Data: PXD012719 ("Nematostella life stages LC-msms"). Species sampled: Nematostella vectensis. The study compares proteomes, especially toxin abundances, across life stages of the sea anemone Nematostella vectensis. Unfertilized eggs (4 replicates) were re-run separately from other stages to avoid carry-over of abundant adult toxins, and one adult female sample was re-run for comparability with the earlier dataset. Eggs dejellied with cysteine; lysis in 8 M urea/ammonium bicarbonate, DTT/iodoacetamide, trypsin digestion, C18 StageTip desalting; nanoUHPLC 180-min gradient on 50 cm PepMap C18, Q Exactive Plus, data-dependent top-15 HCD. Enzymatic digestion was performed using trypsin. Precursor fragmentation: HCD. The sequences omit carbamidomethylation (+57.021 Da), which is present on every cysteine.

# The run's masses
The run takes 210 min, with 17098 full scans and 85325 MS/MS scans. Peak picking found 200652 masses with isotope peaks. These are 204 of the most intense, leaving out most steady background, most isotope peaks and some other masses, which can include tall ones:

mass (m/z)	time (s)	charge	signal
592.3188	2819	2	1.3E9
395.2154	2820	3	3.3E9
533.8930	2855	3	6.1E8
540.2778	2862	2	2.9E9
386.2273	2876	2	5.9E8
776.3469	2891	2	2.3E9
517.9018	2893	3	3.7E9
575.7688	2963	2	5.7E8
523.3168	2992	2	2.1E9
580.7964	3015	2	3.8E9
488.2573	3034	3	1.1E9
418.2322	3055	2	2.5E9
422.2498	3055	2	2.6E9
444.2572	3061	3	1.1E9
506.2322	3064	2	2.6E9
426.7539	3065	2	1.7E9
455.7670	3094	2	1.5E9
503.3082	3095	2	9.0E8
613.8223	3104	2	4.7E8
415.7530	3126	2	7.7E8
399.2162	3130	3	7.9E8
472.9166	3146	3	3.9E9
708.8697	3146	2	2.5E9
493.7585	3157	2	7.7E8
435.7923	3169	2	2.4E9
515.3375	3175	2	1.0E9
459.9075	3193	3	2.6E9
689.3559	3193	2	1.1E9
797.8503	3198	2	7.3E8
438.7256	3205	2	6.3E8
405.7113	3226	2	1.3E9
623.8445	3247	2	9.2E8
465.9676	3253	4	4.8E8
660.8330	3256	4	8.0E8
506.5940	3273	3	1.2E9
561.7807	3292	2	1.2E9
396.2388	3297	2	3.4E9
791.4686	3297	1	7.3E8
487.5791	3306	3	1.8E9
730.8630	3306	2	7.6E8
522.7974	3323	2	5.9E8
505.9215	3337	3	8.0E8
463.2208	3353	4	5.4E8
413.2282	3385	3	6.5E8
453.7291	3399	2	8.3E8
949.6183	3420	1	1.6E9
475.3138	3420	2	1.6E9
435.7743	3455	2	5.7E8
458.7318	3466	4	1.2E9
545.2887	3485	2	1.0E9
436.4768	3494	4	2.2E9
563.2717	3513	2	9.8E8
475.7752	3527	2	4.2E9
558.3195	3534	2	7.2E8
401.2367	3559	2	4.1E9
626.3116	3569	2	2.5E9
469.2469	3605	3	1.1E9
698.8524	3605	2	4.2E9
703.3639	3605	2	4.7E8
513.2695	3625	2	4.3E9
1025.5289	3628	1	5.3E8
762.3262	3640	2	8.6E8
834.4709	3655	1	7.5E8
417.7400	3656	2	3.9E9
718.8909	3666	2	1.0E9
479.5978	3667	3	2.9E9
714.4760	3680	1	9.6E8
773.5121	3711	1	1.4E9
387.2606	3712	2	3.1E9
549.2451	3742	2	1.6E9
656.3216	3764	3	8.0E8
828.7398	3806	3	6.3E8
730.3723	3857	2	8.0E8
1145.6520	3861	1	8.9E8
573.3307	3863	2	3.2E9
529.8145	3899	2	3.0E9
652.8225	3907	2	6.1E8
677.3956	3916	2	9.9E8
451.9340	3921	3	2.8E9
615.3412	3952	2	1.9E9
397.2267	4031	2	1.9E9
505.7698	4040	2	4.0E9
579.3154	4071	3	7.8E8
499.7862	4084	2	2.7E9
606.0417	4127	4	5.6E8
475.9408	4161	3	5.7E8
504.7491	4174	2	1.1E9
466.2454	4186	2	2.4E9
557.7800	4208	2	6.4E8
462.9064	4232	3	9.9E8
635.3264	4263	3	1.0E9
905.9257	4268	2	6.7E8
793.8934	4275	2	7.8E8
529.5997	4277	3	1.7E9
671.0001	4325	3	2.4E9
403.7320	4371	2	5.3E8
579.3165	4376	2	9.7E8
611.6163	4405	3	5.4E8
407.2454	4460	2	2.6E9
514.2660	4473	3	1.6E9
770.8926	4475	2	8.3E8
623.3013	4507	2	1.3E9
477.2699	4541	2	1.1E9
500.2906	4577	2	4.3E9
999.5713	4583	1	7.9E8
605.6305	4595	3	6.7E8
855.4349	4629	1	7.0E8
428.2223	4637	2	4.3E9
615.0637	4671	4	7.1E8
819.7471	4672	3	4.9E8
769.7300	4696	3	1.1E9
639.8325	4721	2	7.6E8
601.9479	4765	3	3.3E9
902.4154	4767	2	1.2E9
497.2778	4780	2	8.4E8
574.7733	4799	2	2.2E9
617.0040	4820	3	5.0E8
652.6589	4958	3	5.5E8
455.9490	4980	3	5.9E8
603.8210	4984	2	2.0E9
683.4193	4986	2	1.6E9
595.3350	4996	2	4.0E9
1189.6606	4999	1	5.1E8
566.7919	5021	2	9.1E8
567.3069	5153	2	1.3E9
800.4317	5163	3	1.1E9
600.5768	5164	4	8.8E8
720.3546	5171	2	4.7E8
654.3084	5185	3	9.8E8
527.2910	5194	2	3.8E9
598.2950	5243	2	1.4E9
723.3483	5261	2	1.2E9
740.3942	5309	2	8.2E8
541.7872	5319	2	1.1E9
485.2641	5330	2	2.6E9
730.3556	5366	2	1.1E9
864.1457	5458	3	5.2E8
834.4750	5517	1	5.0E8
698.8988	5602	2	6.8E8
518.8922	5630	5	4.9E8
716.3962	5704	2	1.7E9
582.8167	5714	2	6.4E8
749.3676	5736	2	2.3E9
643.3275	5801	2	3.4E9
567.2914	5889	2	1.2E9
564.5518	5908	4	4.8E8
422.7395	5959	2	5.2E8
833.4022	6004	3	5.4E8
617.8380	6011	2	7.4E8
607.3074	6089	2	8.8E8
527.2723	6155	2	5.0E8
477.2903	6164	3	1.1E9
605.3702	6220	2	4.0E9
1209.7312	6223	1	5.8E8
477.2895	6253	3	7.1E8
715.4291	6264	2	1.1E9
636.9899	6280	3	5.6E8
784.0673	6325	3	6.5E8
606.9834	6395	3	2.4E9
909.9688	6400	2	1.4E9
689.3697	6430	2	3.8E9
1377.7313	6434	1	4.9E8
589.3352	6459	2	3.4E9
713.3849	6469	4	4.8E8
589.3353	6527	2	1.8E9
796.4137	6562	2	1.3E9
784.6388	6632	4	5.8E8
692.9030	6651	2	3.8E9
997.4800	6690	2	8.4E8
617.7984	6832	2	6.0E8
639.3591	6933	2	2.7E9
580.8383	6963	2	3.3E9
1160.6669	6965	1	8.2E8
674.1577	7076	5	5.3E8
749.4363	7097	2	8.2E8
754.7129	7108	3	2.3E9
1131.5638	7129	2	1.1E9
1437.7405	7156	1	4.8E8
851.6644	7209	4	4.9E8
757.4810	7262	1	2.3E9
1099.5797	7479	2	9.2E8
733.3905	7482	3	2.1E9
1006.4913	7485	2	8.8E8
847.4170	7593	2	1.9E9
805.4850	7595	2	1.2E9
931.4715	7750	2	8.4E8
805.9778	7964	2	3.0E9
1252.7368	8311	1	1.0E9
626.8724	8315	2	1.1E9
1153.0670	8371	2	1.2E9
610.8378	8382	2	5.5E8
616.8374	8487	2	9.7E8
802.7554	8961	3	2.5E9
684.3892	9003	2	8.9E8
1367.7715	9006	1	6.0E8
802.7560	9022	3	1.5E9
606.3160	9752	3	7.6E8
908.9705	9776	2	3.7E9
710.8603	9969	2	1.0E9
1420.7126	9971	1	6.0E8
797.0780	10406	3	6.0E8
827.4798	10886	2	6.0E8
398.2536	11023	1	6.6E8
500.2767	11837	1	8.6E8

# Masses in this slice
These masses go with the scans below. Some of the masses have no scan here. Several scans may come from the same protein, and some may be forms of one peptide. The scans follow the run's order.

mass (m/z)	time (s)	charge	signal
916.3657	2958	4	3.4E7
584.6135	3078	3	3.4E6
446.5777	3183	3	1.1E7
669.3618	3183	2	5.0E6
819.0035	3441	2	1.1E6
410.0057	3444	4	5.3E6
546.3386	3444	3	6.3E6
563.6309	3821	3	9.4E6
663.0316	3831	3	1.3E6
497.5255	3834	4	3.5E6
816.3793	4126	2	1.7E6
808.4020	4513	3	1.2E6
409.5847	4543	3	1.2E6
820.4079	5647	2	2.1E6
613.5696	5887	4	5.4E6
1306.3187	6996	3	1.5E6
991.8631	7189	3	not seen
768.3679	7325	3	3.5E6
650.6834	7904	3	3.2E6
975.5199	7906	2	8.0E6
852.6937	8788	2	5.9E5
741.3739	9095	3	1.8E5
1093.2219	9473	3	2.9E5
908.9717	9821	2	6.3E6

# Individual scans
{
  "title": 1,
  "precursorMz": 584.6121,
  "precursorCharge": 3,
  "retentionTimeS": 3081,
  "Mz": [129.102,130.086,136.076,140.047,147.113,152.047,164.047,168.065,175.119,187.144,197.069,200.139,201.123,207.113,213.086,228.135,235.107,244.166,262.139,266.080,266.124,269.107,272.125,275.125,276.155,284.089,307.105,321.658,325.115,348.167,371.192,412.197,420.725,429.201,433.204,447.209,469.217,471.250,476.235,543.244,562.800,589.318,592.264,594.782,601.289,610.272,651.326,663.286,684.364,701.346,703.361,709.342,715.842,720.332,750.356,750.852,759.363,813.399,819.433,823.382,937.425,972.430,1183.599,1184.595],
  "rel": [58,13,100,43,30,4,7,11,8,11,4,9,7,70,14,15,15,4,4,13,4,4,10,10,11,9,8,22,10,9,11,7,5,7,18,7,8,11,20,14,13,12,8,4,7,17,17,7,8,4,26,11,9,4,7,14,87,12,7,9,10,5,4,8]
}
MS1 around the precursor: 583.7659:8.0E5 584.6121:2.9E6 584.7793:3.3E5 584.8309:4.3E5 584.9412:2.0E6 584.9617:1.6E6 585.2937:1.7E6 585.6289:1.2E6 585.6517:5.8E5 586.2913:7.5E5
Peptide matches: {"AYSELRDQENIGNDK": "99%"}
From: DNA replication licensing factor MCM3 (NEMVEDRAFT_v1g215383, A7SPE9)
Fragment annotation: 129.10 (y1-H2O), 130.09 (y1-NH3), 136.08 (immonium Y), 147.11 (y1), 200.14 (internal-NI-CO), 207.11 (a2), 228.14 (internal-NI), 235.11 (b2), 262.14 (y2), 433.20 (y4), 594.78 (y10++), 651.33 (y11++), 715.84 (y12++), 750.36 (y13-H2O++), 750.85 (y13-NH3++), 759.36 (y13++)

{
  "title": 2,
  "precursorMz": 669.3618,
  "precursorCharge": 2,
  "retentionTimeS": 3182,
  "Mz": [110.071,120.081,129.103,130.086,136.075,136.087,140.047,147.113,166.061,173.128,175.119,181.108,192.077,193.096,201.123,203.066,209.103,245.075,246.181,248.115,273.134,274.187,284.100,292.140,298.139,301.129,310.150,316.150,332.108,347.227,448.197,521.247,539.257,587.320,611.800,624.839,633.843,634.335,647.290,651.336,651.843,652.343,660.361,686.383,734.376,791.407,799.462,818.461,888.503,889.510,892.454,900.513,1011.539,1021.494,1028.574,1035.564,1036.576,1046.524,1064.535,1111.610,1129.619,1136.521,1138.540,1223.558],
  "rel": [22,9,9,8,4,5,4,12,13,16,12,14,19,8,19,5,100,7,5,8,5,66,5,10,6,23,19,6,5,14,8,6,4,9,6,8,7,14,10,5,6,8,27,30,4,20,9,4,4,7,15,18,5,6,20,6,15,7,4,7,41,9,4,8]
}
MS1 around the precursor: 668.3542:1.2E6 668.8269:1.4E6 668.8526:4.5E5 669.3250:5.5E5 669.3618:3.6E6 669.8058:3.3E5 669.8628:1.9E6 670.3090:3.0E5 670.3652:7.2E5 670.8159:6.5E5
Peptide matches: {"AHTQTLPLSDVR": "99%"}
From: DNA replication licensing factor MCM3 (NEMVEDRAFT_v1g215383, A7SPE9)
Fragment annotation: 110.07 (immonium H), 173.13 (internal-LS-CO), 175.12 (y1), 181.11 (a2), 201.12 (internal-LS), 203.07 (internal-SD), 209.10 (b2), 274.19 (y2), 292.14 (b3-H2O), 298.14 (internal-LSD-H2O), 310.15 (b3), 316.15 (internal-LSD), 521.25 (b5-H2O), 539.26 (b5), 624.84 (y11-H2O++), 633.84 (y11++), 634.34 (b6-H2O), 652.34 (b6), 660.36 (precursor-H2O++), 686.38 (y6), 799.46 (y7), 900.51 (y8), 1011.54 (y9-NH3), 1028.57 (y9), 1046.52 (b10-H2O), 1064.54 (b10), 1111.61 (y10-H2O), 1129.62 (y10)

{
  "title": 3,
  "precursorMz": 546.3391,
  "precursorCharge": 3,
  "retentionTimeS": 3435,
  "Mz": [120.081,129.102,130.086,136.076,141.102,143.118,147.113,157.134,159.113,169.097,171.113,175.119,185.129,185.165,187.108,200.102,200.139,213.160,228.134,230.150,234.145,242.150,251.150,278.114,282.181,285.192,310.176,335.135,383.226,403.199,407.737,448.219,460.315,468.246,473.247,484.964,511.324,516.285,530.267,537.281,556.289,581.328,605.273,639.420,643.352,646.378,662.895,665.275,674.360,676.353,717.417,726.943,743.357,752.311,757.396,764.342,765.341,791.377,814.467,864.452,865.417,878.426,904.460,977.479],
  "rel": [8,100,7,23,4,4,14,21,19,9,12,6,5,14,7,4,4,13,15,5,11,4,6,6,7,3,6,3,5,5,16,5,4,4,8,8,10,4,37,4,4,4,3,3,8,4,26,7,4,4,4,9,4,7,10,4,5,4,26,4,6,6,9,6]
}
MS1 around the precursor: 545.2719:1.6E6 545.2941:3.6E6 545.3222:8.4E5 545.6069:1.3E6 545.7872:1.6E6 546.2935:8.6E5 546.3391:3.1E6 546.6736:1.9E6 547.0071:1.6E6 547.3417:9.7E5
Peptide matches: {"AIKPALTKPAADLISK": "99%"}
From: DNA replication licensing factor MCM3 (NEMVEDRAFT_v1g215383, A7SPE9)
Fragment annotation: 129.10 (y1-H2O), 130.09 (y1-NH3), 147.11 (y1), 157.13 (a2), 185.13 (b2), 234.15 (y2), 282.18 (internal-PAL), 383.23 (internal-PALT), 407.74 (y8++), 460.32 (y4), 468.25 (internal-PAADL), 484.96 (y14+++), 511.32 (internal-PALTK), 581.33 (internal-PAADLI), 646.38 (y6), 662.90 (y13++), 717.42 (y7), 726.94 (y14++), 814.47 (y8)

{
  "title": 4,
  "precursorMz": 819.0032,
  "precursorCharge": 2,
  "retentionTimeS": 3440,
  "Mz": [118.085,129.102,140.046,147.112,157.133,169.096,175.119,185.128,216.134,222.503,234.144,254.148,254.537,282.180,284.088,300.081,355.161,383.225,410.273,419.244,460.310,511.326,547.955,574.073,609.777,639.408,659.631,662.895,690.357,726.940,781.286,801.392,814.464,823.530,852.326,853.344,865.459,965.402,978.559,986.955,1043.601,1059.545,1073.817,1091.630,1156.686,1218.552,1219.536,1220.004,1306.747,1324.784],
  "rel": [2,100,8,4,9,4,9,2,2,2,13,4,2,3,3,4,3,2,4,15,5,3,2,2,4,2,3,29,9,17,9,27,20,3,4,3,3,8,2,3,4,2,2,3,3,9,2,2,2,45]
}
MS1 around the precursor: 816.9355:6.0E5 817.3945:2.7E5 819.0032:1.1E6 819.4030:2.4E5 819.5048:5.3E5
The same neutral mass as scan 3, in a different charge state and at about the same time. Shared peaks include scan 3's b2, y1, y2, y4, y8, y13++ and y14++.
Peptide matches: {"AIKPALTKPAADLISK": "99%"}
From: DNA replication licensing factor MCM3 (NEMVEDRAFT_v1g215383, A7SPE9)
Fragment annotation: 129.10 (y1-H2O), 147.11 (y1), 157.13 (a2), 185.13 (b2), 216.13 (y2-H2O), 234.14 (y2), 282.18 (internal-PAL), 355.16 (internal-PAAD), 383.23 (internal-PALT), 410.27 (b4), 460.31 (y4), 662.90 (y13++), 726.94 (y14++), 814.46 (y8), 823.53 (b8), 1043.60 (y10), 1156.69 (y11), 1324.78 (y13)

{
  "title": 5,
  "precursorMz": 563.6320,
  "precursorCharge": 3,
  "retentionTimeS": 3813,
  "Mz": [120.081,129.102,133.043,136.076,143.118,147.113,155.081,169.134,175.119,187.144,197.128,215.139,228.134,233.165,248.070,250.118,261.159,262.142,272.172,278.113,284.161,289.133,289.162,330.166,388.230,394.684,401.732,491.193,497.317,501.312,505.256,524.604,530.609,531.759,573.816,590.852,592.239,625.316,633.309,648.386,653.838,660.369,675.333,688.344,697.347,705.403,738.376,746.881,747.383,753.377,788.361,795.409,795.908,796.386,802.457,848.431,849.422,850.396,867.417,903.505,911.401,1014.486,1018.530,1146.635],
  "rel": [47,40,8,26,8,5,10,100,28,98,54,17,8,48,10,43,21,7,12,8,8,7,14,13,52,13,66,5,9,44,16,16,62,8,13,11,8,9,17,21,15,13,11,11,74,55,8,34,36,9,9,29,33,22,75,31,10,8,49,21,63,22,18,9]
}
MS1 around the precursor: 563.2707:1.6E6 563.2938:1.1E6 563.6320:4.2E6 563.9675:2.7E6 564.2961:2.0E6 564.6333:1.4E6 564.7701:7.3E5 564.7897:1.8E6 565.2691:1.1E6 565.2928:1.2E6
Peptide matches: {"VPVSCKDTPGFIVNR": "99%"}
From: 3-hydroxyacyl-CoA dehydrogenase (NEMVEDRAFT_v1g200530, A7RQC1)
Fragment annotation: 120.08 (immonium F), 133.04 (immonium C(cam)), 155.08 (internal-PG), 169.13 (a2), 175.12 (y1), 197.13 (b2), 233.17 (internal-FI-CO), 248.07 (internal-SC), 261.16 (internal-FI), 284.16 (internal-PVS), 289.13 (internal-CK), 289.16 (y2), 388.23 (y3), 401.73 (y7++), 491.19 (internal-SCKD), 501.31 (y4), 530.61 (y14+++), 573.82 (y10++), 648.39 (y5), 653.84 (y11++), 688.34 (y12-H2O++), 697.35 (y12++), 705.40 (y6), 738.38 (y13-NH3++), 746.88 (y13++), 747.38 (y13++ iso1), 795.41 (y14++), 795.91 (y14++ iso1), 802.46 (y7), 903.51 (y8), 1018.53 (y9), 1146.64 (y10)

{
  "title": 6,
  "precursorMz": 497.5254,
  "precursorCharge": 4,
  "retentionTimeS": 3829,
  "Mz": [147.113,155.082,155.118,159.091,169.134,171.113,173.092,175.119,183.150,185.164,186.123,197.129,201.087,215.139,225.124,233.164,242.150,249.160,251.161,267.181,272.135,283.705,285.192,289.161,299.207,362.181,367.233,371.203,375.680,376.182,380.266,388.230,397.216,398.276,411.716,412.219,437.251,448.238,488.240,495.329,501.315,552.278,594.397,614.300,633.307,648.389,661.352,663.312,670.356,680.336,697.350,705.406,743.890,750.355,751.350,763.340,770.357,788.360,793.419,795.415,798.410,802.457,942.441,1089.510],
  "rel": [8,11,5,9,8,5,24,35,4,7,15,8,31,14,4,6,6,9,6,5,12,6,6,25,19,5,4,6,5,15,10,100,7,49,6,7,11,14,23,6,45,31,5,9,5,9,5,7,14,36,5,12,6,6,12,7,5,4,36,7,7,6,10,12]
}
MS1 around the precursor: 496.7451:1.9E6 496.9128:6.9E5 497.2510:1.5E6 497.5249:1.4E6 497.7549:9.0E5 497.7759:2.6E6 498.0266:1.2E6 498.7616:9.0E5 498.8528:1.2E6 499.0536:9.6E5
Compared with scan 5, the neutral mass is about 298.20 Da heavier. Recurring here: scan 5's y2, y3, y4, y5, y6, y7, y12++ and y14++. Shifted by that mass: that scan's b2 to 495.33 (b5 here).
Peptide matches: {"LGKVPVSCKDTPGFIVNR": "99%"}
From: 3-hydroxyacyl-CoA dehydrogenase (NEMVEDRAFT_v1g200530, A7RQC1)
Fragment annotation: 155.08 (internal-PG), 169.13 (internal-VP-CO), 171.11 (b2), 175.12 (y1), 186.12 (internal-GK), 197.13 (internal-VP), 251.16 (y4++), 272.14 (y2-NH3), 285.19 (internal-GKV), 289.16 (y2), 299.21 (b3), 371.20 (y3-NH3), 380.27 (b4-H2O), 388.23 (y3), 398.28 (b4), 495.33 (b5), 501.32 (y4), 594.40 (b6), 648.39 (y5), 661.35 (b13-H2O++), 670.36 (b13++), 697.35 (y12++), 705.41 (y6), 743.89 (b14++), 795.42 (y14++), 802.46 (y7)

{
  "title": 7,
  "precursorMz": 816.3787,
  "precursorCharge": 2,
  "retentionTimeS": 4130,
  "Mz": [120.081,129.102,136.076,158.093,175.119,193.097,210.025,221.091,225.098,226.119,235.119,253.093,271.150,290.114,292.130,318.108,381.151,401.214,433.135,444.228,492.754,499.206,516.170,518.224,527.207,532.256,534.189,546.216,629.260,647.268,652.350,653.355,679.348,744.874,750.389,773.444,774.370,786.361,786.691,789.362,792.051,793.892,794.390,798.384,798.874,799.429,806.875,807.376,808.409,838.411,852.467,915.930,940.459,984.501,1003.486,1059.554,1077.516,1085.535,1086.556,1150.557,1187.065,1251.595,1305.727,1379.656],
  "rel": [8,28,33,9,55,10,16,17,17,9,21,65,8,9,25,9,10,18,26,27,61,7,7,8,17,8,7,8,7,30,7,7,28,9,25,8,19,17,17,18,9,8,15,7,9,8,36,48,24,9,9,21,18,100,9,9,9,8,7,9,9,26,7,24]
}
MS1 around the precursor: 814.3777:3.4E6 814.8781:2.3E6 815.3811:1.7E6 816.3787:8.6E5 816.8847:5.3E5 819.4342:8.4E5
Peptide matches: {"DHQTFTIQEMPER": "99%"}
From: DNA replication licensing factor MCM3 (NEMVEDRAFT_v1g215383, A7SPE9)
Fragment annotation: 120.08 (immonium F), 158.09 (y1-NH3), 175.12 (y1), 225.10 (a2), 253.09 (b2), 381.15 (b3), 401.21 (y3), 532.26 (y4), 629.26 (b5), 789.36 (y6), 807.38 (precursor-H2O++), 1003.49 (y8), 1150.56 (y9), 1251.60 (y10), 1379.66 (y11)

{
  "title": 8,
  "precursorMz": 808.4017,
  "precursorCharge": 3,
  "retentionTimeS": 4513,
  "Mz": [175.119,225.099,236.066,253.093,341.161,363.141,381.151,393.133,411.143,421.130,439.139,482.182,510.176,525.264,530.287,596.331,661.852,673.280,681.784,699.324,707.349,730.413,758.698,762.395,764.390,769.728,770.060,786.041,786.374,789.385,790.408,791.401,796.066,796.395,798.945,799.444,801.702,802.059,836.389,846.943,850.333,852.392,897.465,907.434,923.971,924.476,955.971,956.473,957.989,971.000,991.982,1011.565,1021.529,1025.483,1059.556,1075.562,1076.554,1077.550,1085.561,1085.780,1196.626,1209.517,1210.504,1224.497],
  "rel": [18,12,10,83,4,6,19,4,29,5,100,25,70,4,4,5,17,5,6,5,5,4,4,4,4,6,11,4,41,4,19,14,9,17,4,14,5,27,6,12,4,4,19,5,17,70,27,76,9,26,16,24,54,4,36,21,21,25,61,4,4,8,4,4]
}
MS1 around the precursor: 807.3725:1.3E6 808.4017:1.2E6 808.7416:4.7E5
Peptide matches: {"DHQTFTIQEMPERAPAGQLPR selected as M+1": "90%"}
From: DNA replication licensing factor MCM3 (NEMVEDRAFT_v1g215383, A7SPE9)
Fragment annotation: 175.12 (y1), 225.10 (a2), 253.09 (b2), 363.14 (b3-H2O), 381.15 (b3), 596.33 (y11++), 661.85 (y12++), 769.73 (y20+++), 770.06 (y20+++ iso1), 790.41 (y14++), 802.06 (precursor-H2O+++), 846.94 (y15++), 897.47 (y16++), 971.00 (y17++), 1021.53 (y18++), 1076.55 (y19-H2O++), 1085.56 (y19++)

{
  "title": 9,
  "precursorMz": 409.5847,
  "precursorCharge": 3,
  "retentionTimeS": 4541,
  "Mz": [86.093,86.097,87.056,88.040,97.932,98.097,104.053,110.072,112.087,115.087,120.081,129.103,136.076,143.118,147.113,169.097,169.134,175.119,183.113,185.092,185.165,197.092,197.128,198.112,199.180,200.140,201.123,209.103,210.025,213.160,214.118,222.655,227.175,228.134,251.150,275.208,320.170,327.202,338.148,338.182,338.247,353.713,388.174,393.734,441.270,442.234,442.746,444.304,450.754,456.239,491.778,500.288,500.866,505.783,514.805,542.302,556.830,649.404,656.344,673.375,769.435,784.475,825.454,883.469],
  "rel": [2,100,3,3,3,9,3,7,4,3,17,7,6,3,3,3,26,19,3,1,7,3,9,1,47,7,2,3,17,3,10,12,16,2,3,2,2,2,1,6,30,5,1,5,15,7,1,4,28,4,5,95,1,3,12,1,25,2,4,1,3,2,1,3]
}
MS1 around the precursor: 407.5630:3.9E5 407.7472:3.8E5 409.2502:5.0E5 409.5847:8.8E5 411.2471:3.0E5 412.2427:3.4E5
Peptide matches: {"LLVNINDLRR selected as M+1": "99%"}
From: DNA replication licensing factor MCM3 (NEMVEDRAFT_v1g215383, A7SPE9)
Fragment annotation: 86.10 (immonium L/I), 87.06 (immonium N), 88.04 (immonium D), 112.09 (immonium R-NH3), 175.12 (y1), 185.17 (internal-LV-CO), 199.18 (a2), 200.14 (internal-NI-CO), 213.16 (internal-LV), 214.12 (internal-VN), 222.66 (y3++), 227.18 (b2), 228.13 (internal-NI), 327.20 (internal-LVN), 393.73 (y6++), 444.30 (y3), 450.75 (y7++), 491.78 (y8-NH3++), 500.29 (y8++), 542.30 (y4-NH3), 556.83 (y9++), 649.40 (b6-H2O), 656.34 (y5-NH3), 673.38 (y5), 769.44 (y6-NH3), 883.47 (y7-NH3)

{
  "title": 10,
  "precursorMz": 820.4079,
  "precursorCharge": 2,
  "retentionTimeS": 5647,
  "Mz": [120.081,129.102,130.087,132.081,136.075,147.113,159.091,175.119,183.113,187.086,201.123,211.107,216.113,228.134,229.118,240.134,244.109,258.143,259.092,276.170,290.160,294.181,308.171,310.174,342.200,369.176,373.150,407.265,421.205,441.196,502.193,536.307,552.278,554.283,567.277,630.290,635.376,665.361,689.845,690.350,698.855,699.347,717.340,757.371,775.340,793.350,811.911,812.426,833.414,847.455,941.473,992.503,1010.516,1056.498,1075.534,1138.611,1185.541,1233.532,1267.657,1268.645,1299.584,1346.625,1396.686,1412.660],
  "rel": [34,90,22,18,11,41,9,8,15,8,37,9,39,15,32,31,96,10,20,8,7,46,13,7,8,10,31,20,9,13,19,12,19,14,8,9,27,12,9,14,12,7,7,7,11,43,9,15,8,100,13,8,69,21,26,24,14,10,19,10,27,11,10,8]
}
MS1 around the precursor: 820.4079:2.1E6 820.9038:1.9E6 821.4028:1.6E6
Peptide matches: {"GWEEKYPDVELFK": "99%"}
From: 3-hydroxyacyl-CoA dehydrogenase (NEMVEDRAFT_v1g200530, A7RQC1)
Fragment annotation: 120.08 (immonium F), 129.10 (y1-H2O), 130.09 (y1-NH3), 136.08 (immonium Y), 147.11 (y1), 159.09 (immonium W), 201.12 (internal-VE-CO), 211.11 (internal-VE-H2O), 216.11 (a2), 229.12 (internal-VE), 240.13 (internal-EK-H2O), 244.11 (b2), 258.14 (internal-EK), 259.09 (internal-EE), 276.17 (y2-H2O), 294.18 (y2), 342.20 (internal-VEL), 373.15 (b3), 407.27 (y3), 421.21 (internal-EKY), 441.20 (internal-PDVE), 502.19 (b4), 536.31 (y4), 554.28 (internal-PDVEL), 630.29 (b5), 635.38 (y5), 689.85 (y11-H2O++), 690.35 (y11-H2O++ iso1), 698.86 (y11++), 775.34 (b6-H2O), 793.35 (b6), 847.46 (y7), 992.50 (y8-H2O), 1010.52 (y8), 1138.61 (y9), 1233.53 (b10), 1267.66 (y10), 1346.63 (b11), 1396.69 (y11)

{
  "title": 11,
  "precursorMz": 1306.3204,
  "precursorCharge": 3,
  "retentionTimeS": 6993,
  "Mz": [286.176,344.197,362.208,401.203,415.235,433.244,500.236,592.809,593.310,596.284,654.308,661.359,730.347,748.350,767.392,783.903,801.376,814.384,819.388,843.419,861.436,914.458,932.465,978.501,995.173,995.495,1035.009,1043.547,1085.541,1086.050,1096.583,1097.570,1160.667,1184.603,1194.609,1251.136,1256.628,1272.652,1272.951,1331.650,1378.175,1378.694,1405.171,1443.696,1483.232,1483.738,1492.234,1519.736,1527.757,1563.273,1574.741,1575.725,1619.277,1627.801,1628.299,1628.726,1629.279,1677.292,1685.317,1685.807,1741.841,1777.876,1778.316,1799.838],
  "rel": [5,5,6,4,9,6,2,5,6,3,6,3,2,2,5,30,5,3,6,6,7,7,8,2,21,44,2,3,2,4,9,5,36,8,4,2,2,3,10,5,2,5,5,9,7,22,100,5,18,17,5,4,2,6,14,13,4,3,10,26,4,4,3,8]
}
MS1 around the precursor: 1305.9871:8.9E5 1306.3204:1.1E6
Peptide matches: {"LFTALDEAAPPQCIFATNTSSIPVADISSVTNRHDR selected as M+2": "90%"}
From: 3-hydroxyacyl-CoA dehydrogenase (NEMVEDRAFT_v1g200530, A7RQC1)
Fragment annotation: 286.18 (internal-TAL), 344.20 (b3-H2O), 362.21 (b3), 401.20 (internal-TALD), 415.24 (b4-H2O), 433.24 (b4), 592.81 (y10++), 593.31 (y10++ iso1), 596.28 (internal-PPQCI), 661.36 (b6), 783.90 (y14++), 843.42 (b8-H2O), 861.44 (b8), 914.46 (b9-H2O), 932.47 (b9), 1035.01 (y19++), 1085.54 (y20++), 1086.05 (y20++ iso1), 1184.60 (y10), 1194.61 (y22++), 1251.14 (y23++), 1443.70 (y26++), 1483.23 (y27-H2O++), 1483.74 (y27-NH3++), 1492.23 (y27++), 1527.76 (b14), 1563.27 (y29++), 1619.28 (y30-NH3++), 1627.80 (y30++), 1628.30 (y30++ iso1), 1685.32 (y31++), 1685.81 (y31++ iso1), 1741.84 (y32++)

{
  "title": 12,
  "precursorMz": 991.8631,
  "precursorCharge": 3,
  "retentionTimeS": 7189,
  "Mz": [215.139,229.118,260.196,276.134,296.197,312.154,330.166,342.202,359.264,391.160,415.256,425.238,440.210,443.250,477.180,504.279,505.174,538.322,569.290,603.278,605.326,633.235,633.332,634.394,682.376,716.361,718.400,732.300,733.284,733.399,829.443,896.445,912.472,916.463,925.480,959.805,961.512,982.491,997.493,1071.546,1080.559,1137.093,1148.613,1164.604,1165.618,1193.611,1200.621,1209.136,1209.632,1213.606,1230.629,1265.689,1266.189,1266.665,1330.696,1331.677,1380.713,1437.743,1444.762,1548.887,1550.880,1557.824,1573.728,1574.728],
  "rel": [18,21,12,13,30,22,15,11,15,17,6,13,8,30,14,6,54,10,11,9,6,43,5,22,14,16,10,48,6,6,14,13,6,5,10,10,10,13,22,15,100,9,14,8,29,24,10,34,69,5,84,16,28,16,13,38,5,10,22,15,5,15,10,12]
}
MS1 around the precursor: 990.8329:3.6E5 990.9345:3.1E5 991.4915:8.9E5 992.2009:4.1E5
Peptide matches: {"LTVELSGLPVDQYLLTPGDKDITSGNVK selected as M+1": "99%"}
From: Heparanase (NEMVEDRAFT_v1g242049, A7S0R9)
Fragment annotation: 215.14 (b2), 229.12 (internal-VE), 296.20 (b3-H2O), 312.15 (internal-PVD), 330.17 (internal-TVE), 342.20 (internal-VEL), 415.26 (a4), 425.24 (b4-H2O), 443.25 (b4), 504.28 (y5), 538.32 (b5-H2O), 603.28 (internal-PVDQY), 605.33 (y6), 682.38 (b7-H2O), 716.36 (internal-PVDQYL), 718.40 (y7), 916.46 (y17-NH3++), 982.49 (y18++), 1071.55 (y20-H2O++), 1080.56 (y20++), 1137.09 (y21++), 1165.62 (y22++), 1200.62 (y23-NH3++), 1209.14 (y23++), 1209.63 (y23++ iso1), 1213.61 (y12-NH3), 1230.63 (y12), 1265.69 (y24++), 1266.19 (y24++ iso1), 1331.68 (y13), 1444.76 (y14), 1557.82 (y15)

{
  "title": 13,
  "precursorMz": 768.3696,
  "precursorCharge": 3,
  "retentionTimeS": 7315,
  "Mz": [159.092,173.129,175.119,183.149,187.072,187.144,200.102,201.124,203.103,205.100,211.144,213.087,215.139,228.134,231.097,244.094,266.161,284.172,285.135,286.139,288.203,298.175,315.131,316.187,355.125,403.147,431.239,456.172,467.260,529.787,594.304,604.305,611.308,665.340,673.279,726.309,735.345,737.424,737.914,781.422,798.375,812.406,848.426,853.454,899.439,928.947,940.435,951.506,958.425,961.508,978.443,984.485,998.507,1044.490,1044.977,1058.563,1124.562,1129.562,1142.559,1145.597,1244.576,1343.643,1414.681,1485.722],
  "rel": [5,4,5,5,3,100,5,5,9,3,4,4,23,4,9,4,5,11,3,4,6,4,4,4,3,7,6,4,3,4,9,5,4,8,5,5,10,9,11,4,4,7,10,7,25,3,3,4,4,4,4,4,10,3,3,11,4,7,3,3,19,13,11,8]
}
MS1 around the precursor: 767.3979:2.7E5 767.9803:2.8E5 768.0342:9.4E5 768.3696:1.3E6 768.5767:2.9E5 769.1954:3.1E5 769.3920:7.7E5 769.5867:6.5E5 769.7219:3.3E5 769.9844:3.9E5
Peptide matches: {"TITEGDAQAAVDMVSFAYFHK selected as M+2": "99%"}
From: DNA replication licensing factor MCM3 (NEMVEDRAFT_v1g215383, A7SPE9)
Fragment annotation: 187.07 (internal-EG), 187.14 (a2), 200.10 (internal-AQ), 203.10 (internal-TE-CO), 213.09 (internal-TE-H2O), 215.14 (b2), 231.10 (internal-TE), 244.09 (internal-GDA), 266.16 (y2-H2O), 284.17 (y2), 285.14 (internal-FH), 286.14 (internal-AVD), 298.18 (b3-H2O), 315.13 (internal-DAQ), 316.19 (b3), 403.15 (internal-TEGD), 431.24 (y3), 594.30 (y4), 665.34 (y5), 812.41 (y6), 899.44 (y7), 940.44 (b10-H2O), 998.51 (y8), 1244.58 (y10), 1343.64 (y11), 1414.68 (y12), 1485.72 (y13)

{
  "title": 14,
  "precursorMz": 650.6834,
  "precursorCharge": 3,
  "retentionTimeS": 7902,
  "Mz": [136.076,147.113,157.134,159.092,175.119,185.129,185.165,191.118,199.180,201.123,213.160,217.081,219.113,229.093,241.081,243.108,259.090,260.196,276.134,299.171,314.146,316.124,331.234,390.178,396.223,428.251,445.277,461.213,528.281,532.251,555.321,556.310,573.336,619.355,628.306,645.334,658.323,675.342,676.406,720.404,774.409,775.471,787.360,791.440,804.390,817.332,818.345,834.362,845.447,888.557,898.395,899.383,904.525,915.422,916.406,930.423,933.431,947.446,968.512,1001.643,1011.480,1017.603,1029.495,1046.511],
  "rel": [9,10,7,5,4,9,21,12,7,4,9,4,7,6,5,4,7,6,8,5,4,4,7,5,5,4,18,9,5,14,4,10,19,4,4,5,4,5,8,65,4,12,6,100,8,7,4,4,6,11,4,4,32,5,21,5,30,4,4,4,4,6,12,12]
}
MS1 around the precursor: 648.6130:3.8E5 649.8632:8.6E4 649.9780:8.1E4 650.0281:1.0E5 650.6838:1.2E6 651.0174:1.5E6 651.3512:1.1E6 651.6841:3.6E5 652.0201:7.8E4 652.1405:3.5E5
Peptide matches: {"LVNNSFEELIAFQNALK": "99%"}
From: DNA replication licensing factor MCM3 (NEMVEDRAFT_v1g215383, A7SPE9)
Fragment annotation: 147.11 (y1), 157.13 (internal-IA-CO), 185.13 (internal-IA), 185.17 (a2), 191.12 (internal-AF-CO), 213.16 (b2), 219.11 (internal-AF), 229.09 (internal-NN), 241.08 (internal-EE-H2O), 243.11 (internal-QN), 259.09 (internal-EE), 260.20 (y2), 276.13 (internal-FQ), 299.17 (internal-NAL), 314.15 (internal-QNA), 316.12 (internal-NNS), 331.23 (y3), 390.18 (internal-FQN), 396.22 (y7++), 428.25 (y4-NH3), 445.28 (y4), 461.21 (internal-AFQN), 528.28 (b5), 556.31 (y5-NH3), 573.34 (y5), 658.32 (b6-NH3), 675.34 (b6), 720.40 (y6), 774.41 (y7-NH3), 787.36 (b7-NH3), 791.44 (y7), 804.39 (b7), 904.53 (y8), 915.42 (b8-H2O), 916.41 (b8-NH3), 933.43 (b8), 1017.60 (y9), 1029.50 (b9-NH3), 1046.51 (b9)

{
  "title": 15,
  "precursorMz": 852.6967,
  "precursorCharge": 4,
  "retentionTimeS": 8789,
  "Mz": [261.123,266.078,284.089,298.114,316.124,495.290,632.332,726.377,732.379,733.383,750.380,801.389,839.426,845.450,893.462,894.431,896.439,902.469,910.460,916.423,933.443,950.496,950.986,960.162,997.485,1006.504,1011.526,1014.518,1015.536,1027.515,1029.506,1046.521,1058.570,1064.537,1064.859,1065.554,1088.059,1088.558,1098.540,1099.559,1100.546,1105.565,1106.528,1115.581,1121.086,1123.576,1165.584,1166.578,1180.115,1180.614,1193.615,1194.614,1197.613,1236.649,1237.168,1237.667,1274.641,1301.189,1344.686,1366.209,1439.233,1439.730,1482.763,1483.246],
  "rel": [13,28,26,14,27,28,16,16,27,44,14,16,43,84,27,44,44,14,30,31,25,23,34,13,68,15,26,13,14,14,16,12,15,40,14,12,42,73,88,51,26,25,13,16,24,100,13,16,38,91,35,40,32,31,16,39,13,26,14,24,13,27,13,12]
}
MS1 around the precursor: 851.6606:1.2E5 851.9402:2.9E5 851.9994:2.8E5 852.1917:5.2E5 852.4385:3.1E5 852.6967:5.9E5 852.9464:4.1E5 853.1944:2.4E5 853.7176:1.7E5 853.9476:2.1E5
Peptide matches: {"LVNNSFEELIAFQNALKEFVSTANTEYGKK selected as M+3": "99%"}
From: DNA replication licensing factor MCM3 (NEMVEDRAFT_v1g215383, A7SPE9)
Fragment annotation: 298.11 (internal-NNS-H2O), 316.12 (internal-NNS), 495.29 (y4), 839.43 (y7), 893.46 (y16++), 910.46 (y8), 933.44 (b8), 950.50 (y17++), 1011.53 (y9), 1014.52 (y18++), 1029.51 (b9-NH3), 1046.52 (b9), 1064.86 (y28+++), 1088.06 (y19++), 1088.56 (y19++ iso1), 1098.54 (y10), 1123.58 (y20++), 1180.12 (y21++), 1180.61 (y21++ iso1), 1197.61 (y11), 1236.65 (y22++), 1274.64 (b23-H2O++), 1301.19 (y23++), 1344.69 (y12), 1439.23 (y25++), 1439.73 (y25++ iso1), 1482.76 (y26++)

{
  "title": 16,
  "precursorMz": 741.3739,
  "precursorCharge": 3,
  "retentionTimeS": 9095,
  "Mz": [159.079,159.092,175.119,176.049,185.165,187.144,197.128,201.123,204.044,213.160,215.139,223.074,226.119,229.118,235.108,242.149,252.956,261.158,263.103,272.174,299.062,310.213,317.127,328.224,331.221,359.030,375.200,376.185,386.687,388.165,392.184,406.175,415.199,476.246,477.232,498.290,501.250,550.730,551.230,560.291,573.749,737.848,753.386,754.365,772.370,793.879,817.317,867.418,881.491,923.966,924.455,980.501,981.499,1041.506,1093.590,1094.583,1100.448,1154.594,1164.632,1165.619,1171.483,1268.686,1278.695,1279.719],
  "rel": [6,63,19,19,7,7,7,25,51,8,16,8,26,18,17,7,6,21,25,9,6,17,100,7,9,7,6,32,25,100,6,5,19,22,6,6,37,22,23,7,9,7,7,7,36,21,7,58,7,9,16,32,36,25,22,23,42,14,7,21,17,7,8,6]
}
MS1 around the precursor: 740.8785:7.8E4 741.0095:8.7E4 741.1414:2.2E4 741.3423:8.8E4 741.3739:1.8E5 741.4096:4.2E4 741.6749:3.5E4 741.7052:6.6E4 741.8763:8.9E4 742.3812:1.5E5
Peptide matches: {"FDLLFIVLDQMDPDNDRR": "90%"}
From: DNA replication licensing factor MCM3 (NEMVEDRAFT_v1g215383, A7SPE9)
Fragment annotation: 175.12 (y1), 235.11 (a2), 263.10 (b2), 331.22 (y2), 376.19 (b3), 386.69 (y6++), 560.29 (y4), 573.75 (y9++), 754.37 (y6-H2O), 772.37 (y6), 793.88 (y13++), 867.42 (y14++), 923.97 (y15++), 980.50 (y16++)
Likely co-fragmented peptide: DLWLVEFFAPWCGHCQR/3 at m/z 741.01, with 229.12 (b2), 415.20 (b3), 817.32 (y6), 1100.45 (y8), 1171.48 (y9)

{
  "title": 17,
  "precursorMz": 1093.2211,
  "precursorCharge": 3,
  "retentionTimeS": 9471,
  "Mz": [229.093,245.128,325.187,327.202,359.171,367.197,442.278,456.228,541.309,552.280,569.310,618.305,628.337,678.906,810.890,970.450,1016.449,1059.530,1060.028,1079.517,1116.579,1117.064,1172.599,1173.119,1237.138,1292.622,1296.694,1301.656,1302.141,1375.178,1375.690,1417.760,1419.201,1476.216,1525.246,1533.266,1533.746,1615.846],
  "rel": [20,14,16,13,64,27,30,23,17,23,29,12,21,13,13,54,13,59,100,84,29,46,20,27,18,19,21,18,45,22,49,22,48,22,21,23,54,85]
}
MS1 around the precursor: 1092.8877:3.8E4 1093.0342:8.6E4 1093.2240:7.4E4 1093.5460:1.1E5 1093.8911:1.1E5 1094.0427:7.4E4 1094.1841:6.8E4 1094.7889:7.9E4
Peptide matches: {"LVNNSFEELIAFQNALKEFVSTANTEYGK selected as M+1": "55%", "LVNNSFEELIAFQN(+0.98)ALKEFVSTANTEYGK": "20%", "LVNNSFEELIAFQ(+0.98)NALKEFVSTANTEYGK": "10%"}
From: DNA replication licensing factor MCM3 (NEMVEDRAFT_v1g215383, A7SPE9)
Fragment annotation (first sequence): 327.20 (b3), 367.20 (y3), 970.45 (y9), 1059.53 (y19++), 1060.03 (y19++ iso1), 1172.60 (y21++), 1237.14 (y22++), 1301.66 (y23++), 1375.18 (y24++), 1375.69 (y24++ iso1)

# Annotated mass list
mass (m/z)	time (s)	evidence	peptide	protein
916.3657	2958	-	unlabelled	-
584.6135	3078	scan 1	AYSELRDQENIGNDK	DNA replication licensing factor MCM3 (A7SPE9)
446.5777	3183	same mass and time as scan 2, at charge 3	AHTQTLPLSDVR	DNA replication licensing factor MCM3 (A7SPE9)
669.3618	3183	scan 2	AHTQTLPLSDVR	DNA replication licensing factor MCM3 (A7SPE9)
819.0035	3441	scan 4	AIKPALTKPAADLISK	DNA replication licensing factor MCM3 (A7SPE9)
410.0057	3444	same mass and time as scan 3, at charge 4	AIKPALTKPAADLISK	DNA replication licensing factor MCM3 (A7SPE9)
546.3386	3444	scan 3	AIKPALTKPAADLISK	DNA replication licensing factor MCM3 (A7SPE9)
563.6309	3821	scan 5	VPVSCKDTPGFIVNR	3-hydroxyacyl-CoA dehydrogenase (A7RQC1)
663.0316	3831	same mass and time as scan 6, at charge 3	LGKVPVSCKDTPGFIVNR	3-hydroxyacyl-CoA dehydrogenase (A7RQC1)
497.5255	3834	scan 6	LGKVPVSCKDTPGFIVNR	3-hydroxyacyl-CoA dehydrogenase (A7RQC1)
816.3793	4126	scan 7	DHQTFTIQEMPER	DNA replication licensing factor MCM3 (A7SPE9)
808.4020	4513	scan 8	DHQTFTIQEMPERAPAGQLPR selected as M+1	DNA replication licensing factor MCM3 (A7SPE9)
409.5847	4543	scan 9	LLVNINDLRR selected as M+1	DNA replication licensing factor MCM3 (A7SPE9)
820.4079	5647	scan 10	GWEEKYPDVELFK	3-hydroxyacyl-CoA dehydrogenase (A7RQC1)
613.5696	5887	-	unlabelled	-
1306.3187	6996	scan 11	LFTALDEAAPPQCIFATNTSSIPVADISSVTNRHDR selected as M+2	3-hydroxyacyl-CoA dehydrogenase (A7RQC1)
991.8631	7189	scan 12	LTVELSGLPVDQYLLTPGDKDITSGNVK selected as M+1	Heparanase (A7S0R9)
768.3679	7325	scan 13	TITEGDAQAAVDMVSFAYFHK selected as M+2	DNA replication licensing factor MCM3 (A7SPE9)
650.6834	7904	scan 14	LVNNSFEELIAFQNALK	DNA replication licensing factor MCM3 (A7SPE9)
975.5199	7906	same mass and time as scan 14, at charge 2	LVNNSFEELIAFQNALK	DNA replication licensing factor MCM3 (A7SPE9)
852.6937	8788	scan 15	LVNNSFEELIAFQNALKEFVSTANTEYGKK selected as M+3	DNA replication licensing factor MCM3 (A7SPE9)
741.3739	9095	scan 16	FDLLFIVLDQMDPDNDRR	DNA replication licensing factor MCM3 (A7SPE9)
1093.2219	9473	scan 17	LVNNSFEELIAFQNALKEFVSTANTEYGK selected as M+1 (modification uncertain)	DNA replication licensing factor MCM3 (A7SPE9)
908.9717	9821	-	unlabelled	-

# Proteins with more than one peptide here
- Scans 1, 2, 3, 4, 7, 8, 9, 13, 14, 15, 16 and 17: 11 peptides of DNA replication licensing factor MCM3 (NEMVEDRAFT_v1g215383, A7SPE9). These scans cover residues 44-53, 62-91, 192-212, 475-492, 573-603, 632-652 and 734-745 of its 785 residues.
- Scans 5, 6, 10 and 11: 4 peptides of 3-hydroxyacyl-CoA dehydrogenase (NEMVEDRAFT_v1g200530, A7RQC1). These scans cover residues 146-181, 220-237 and 292-304 of its 335 residues.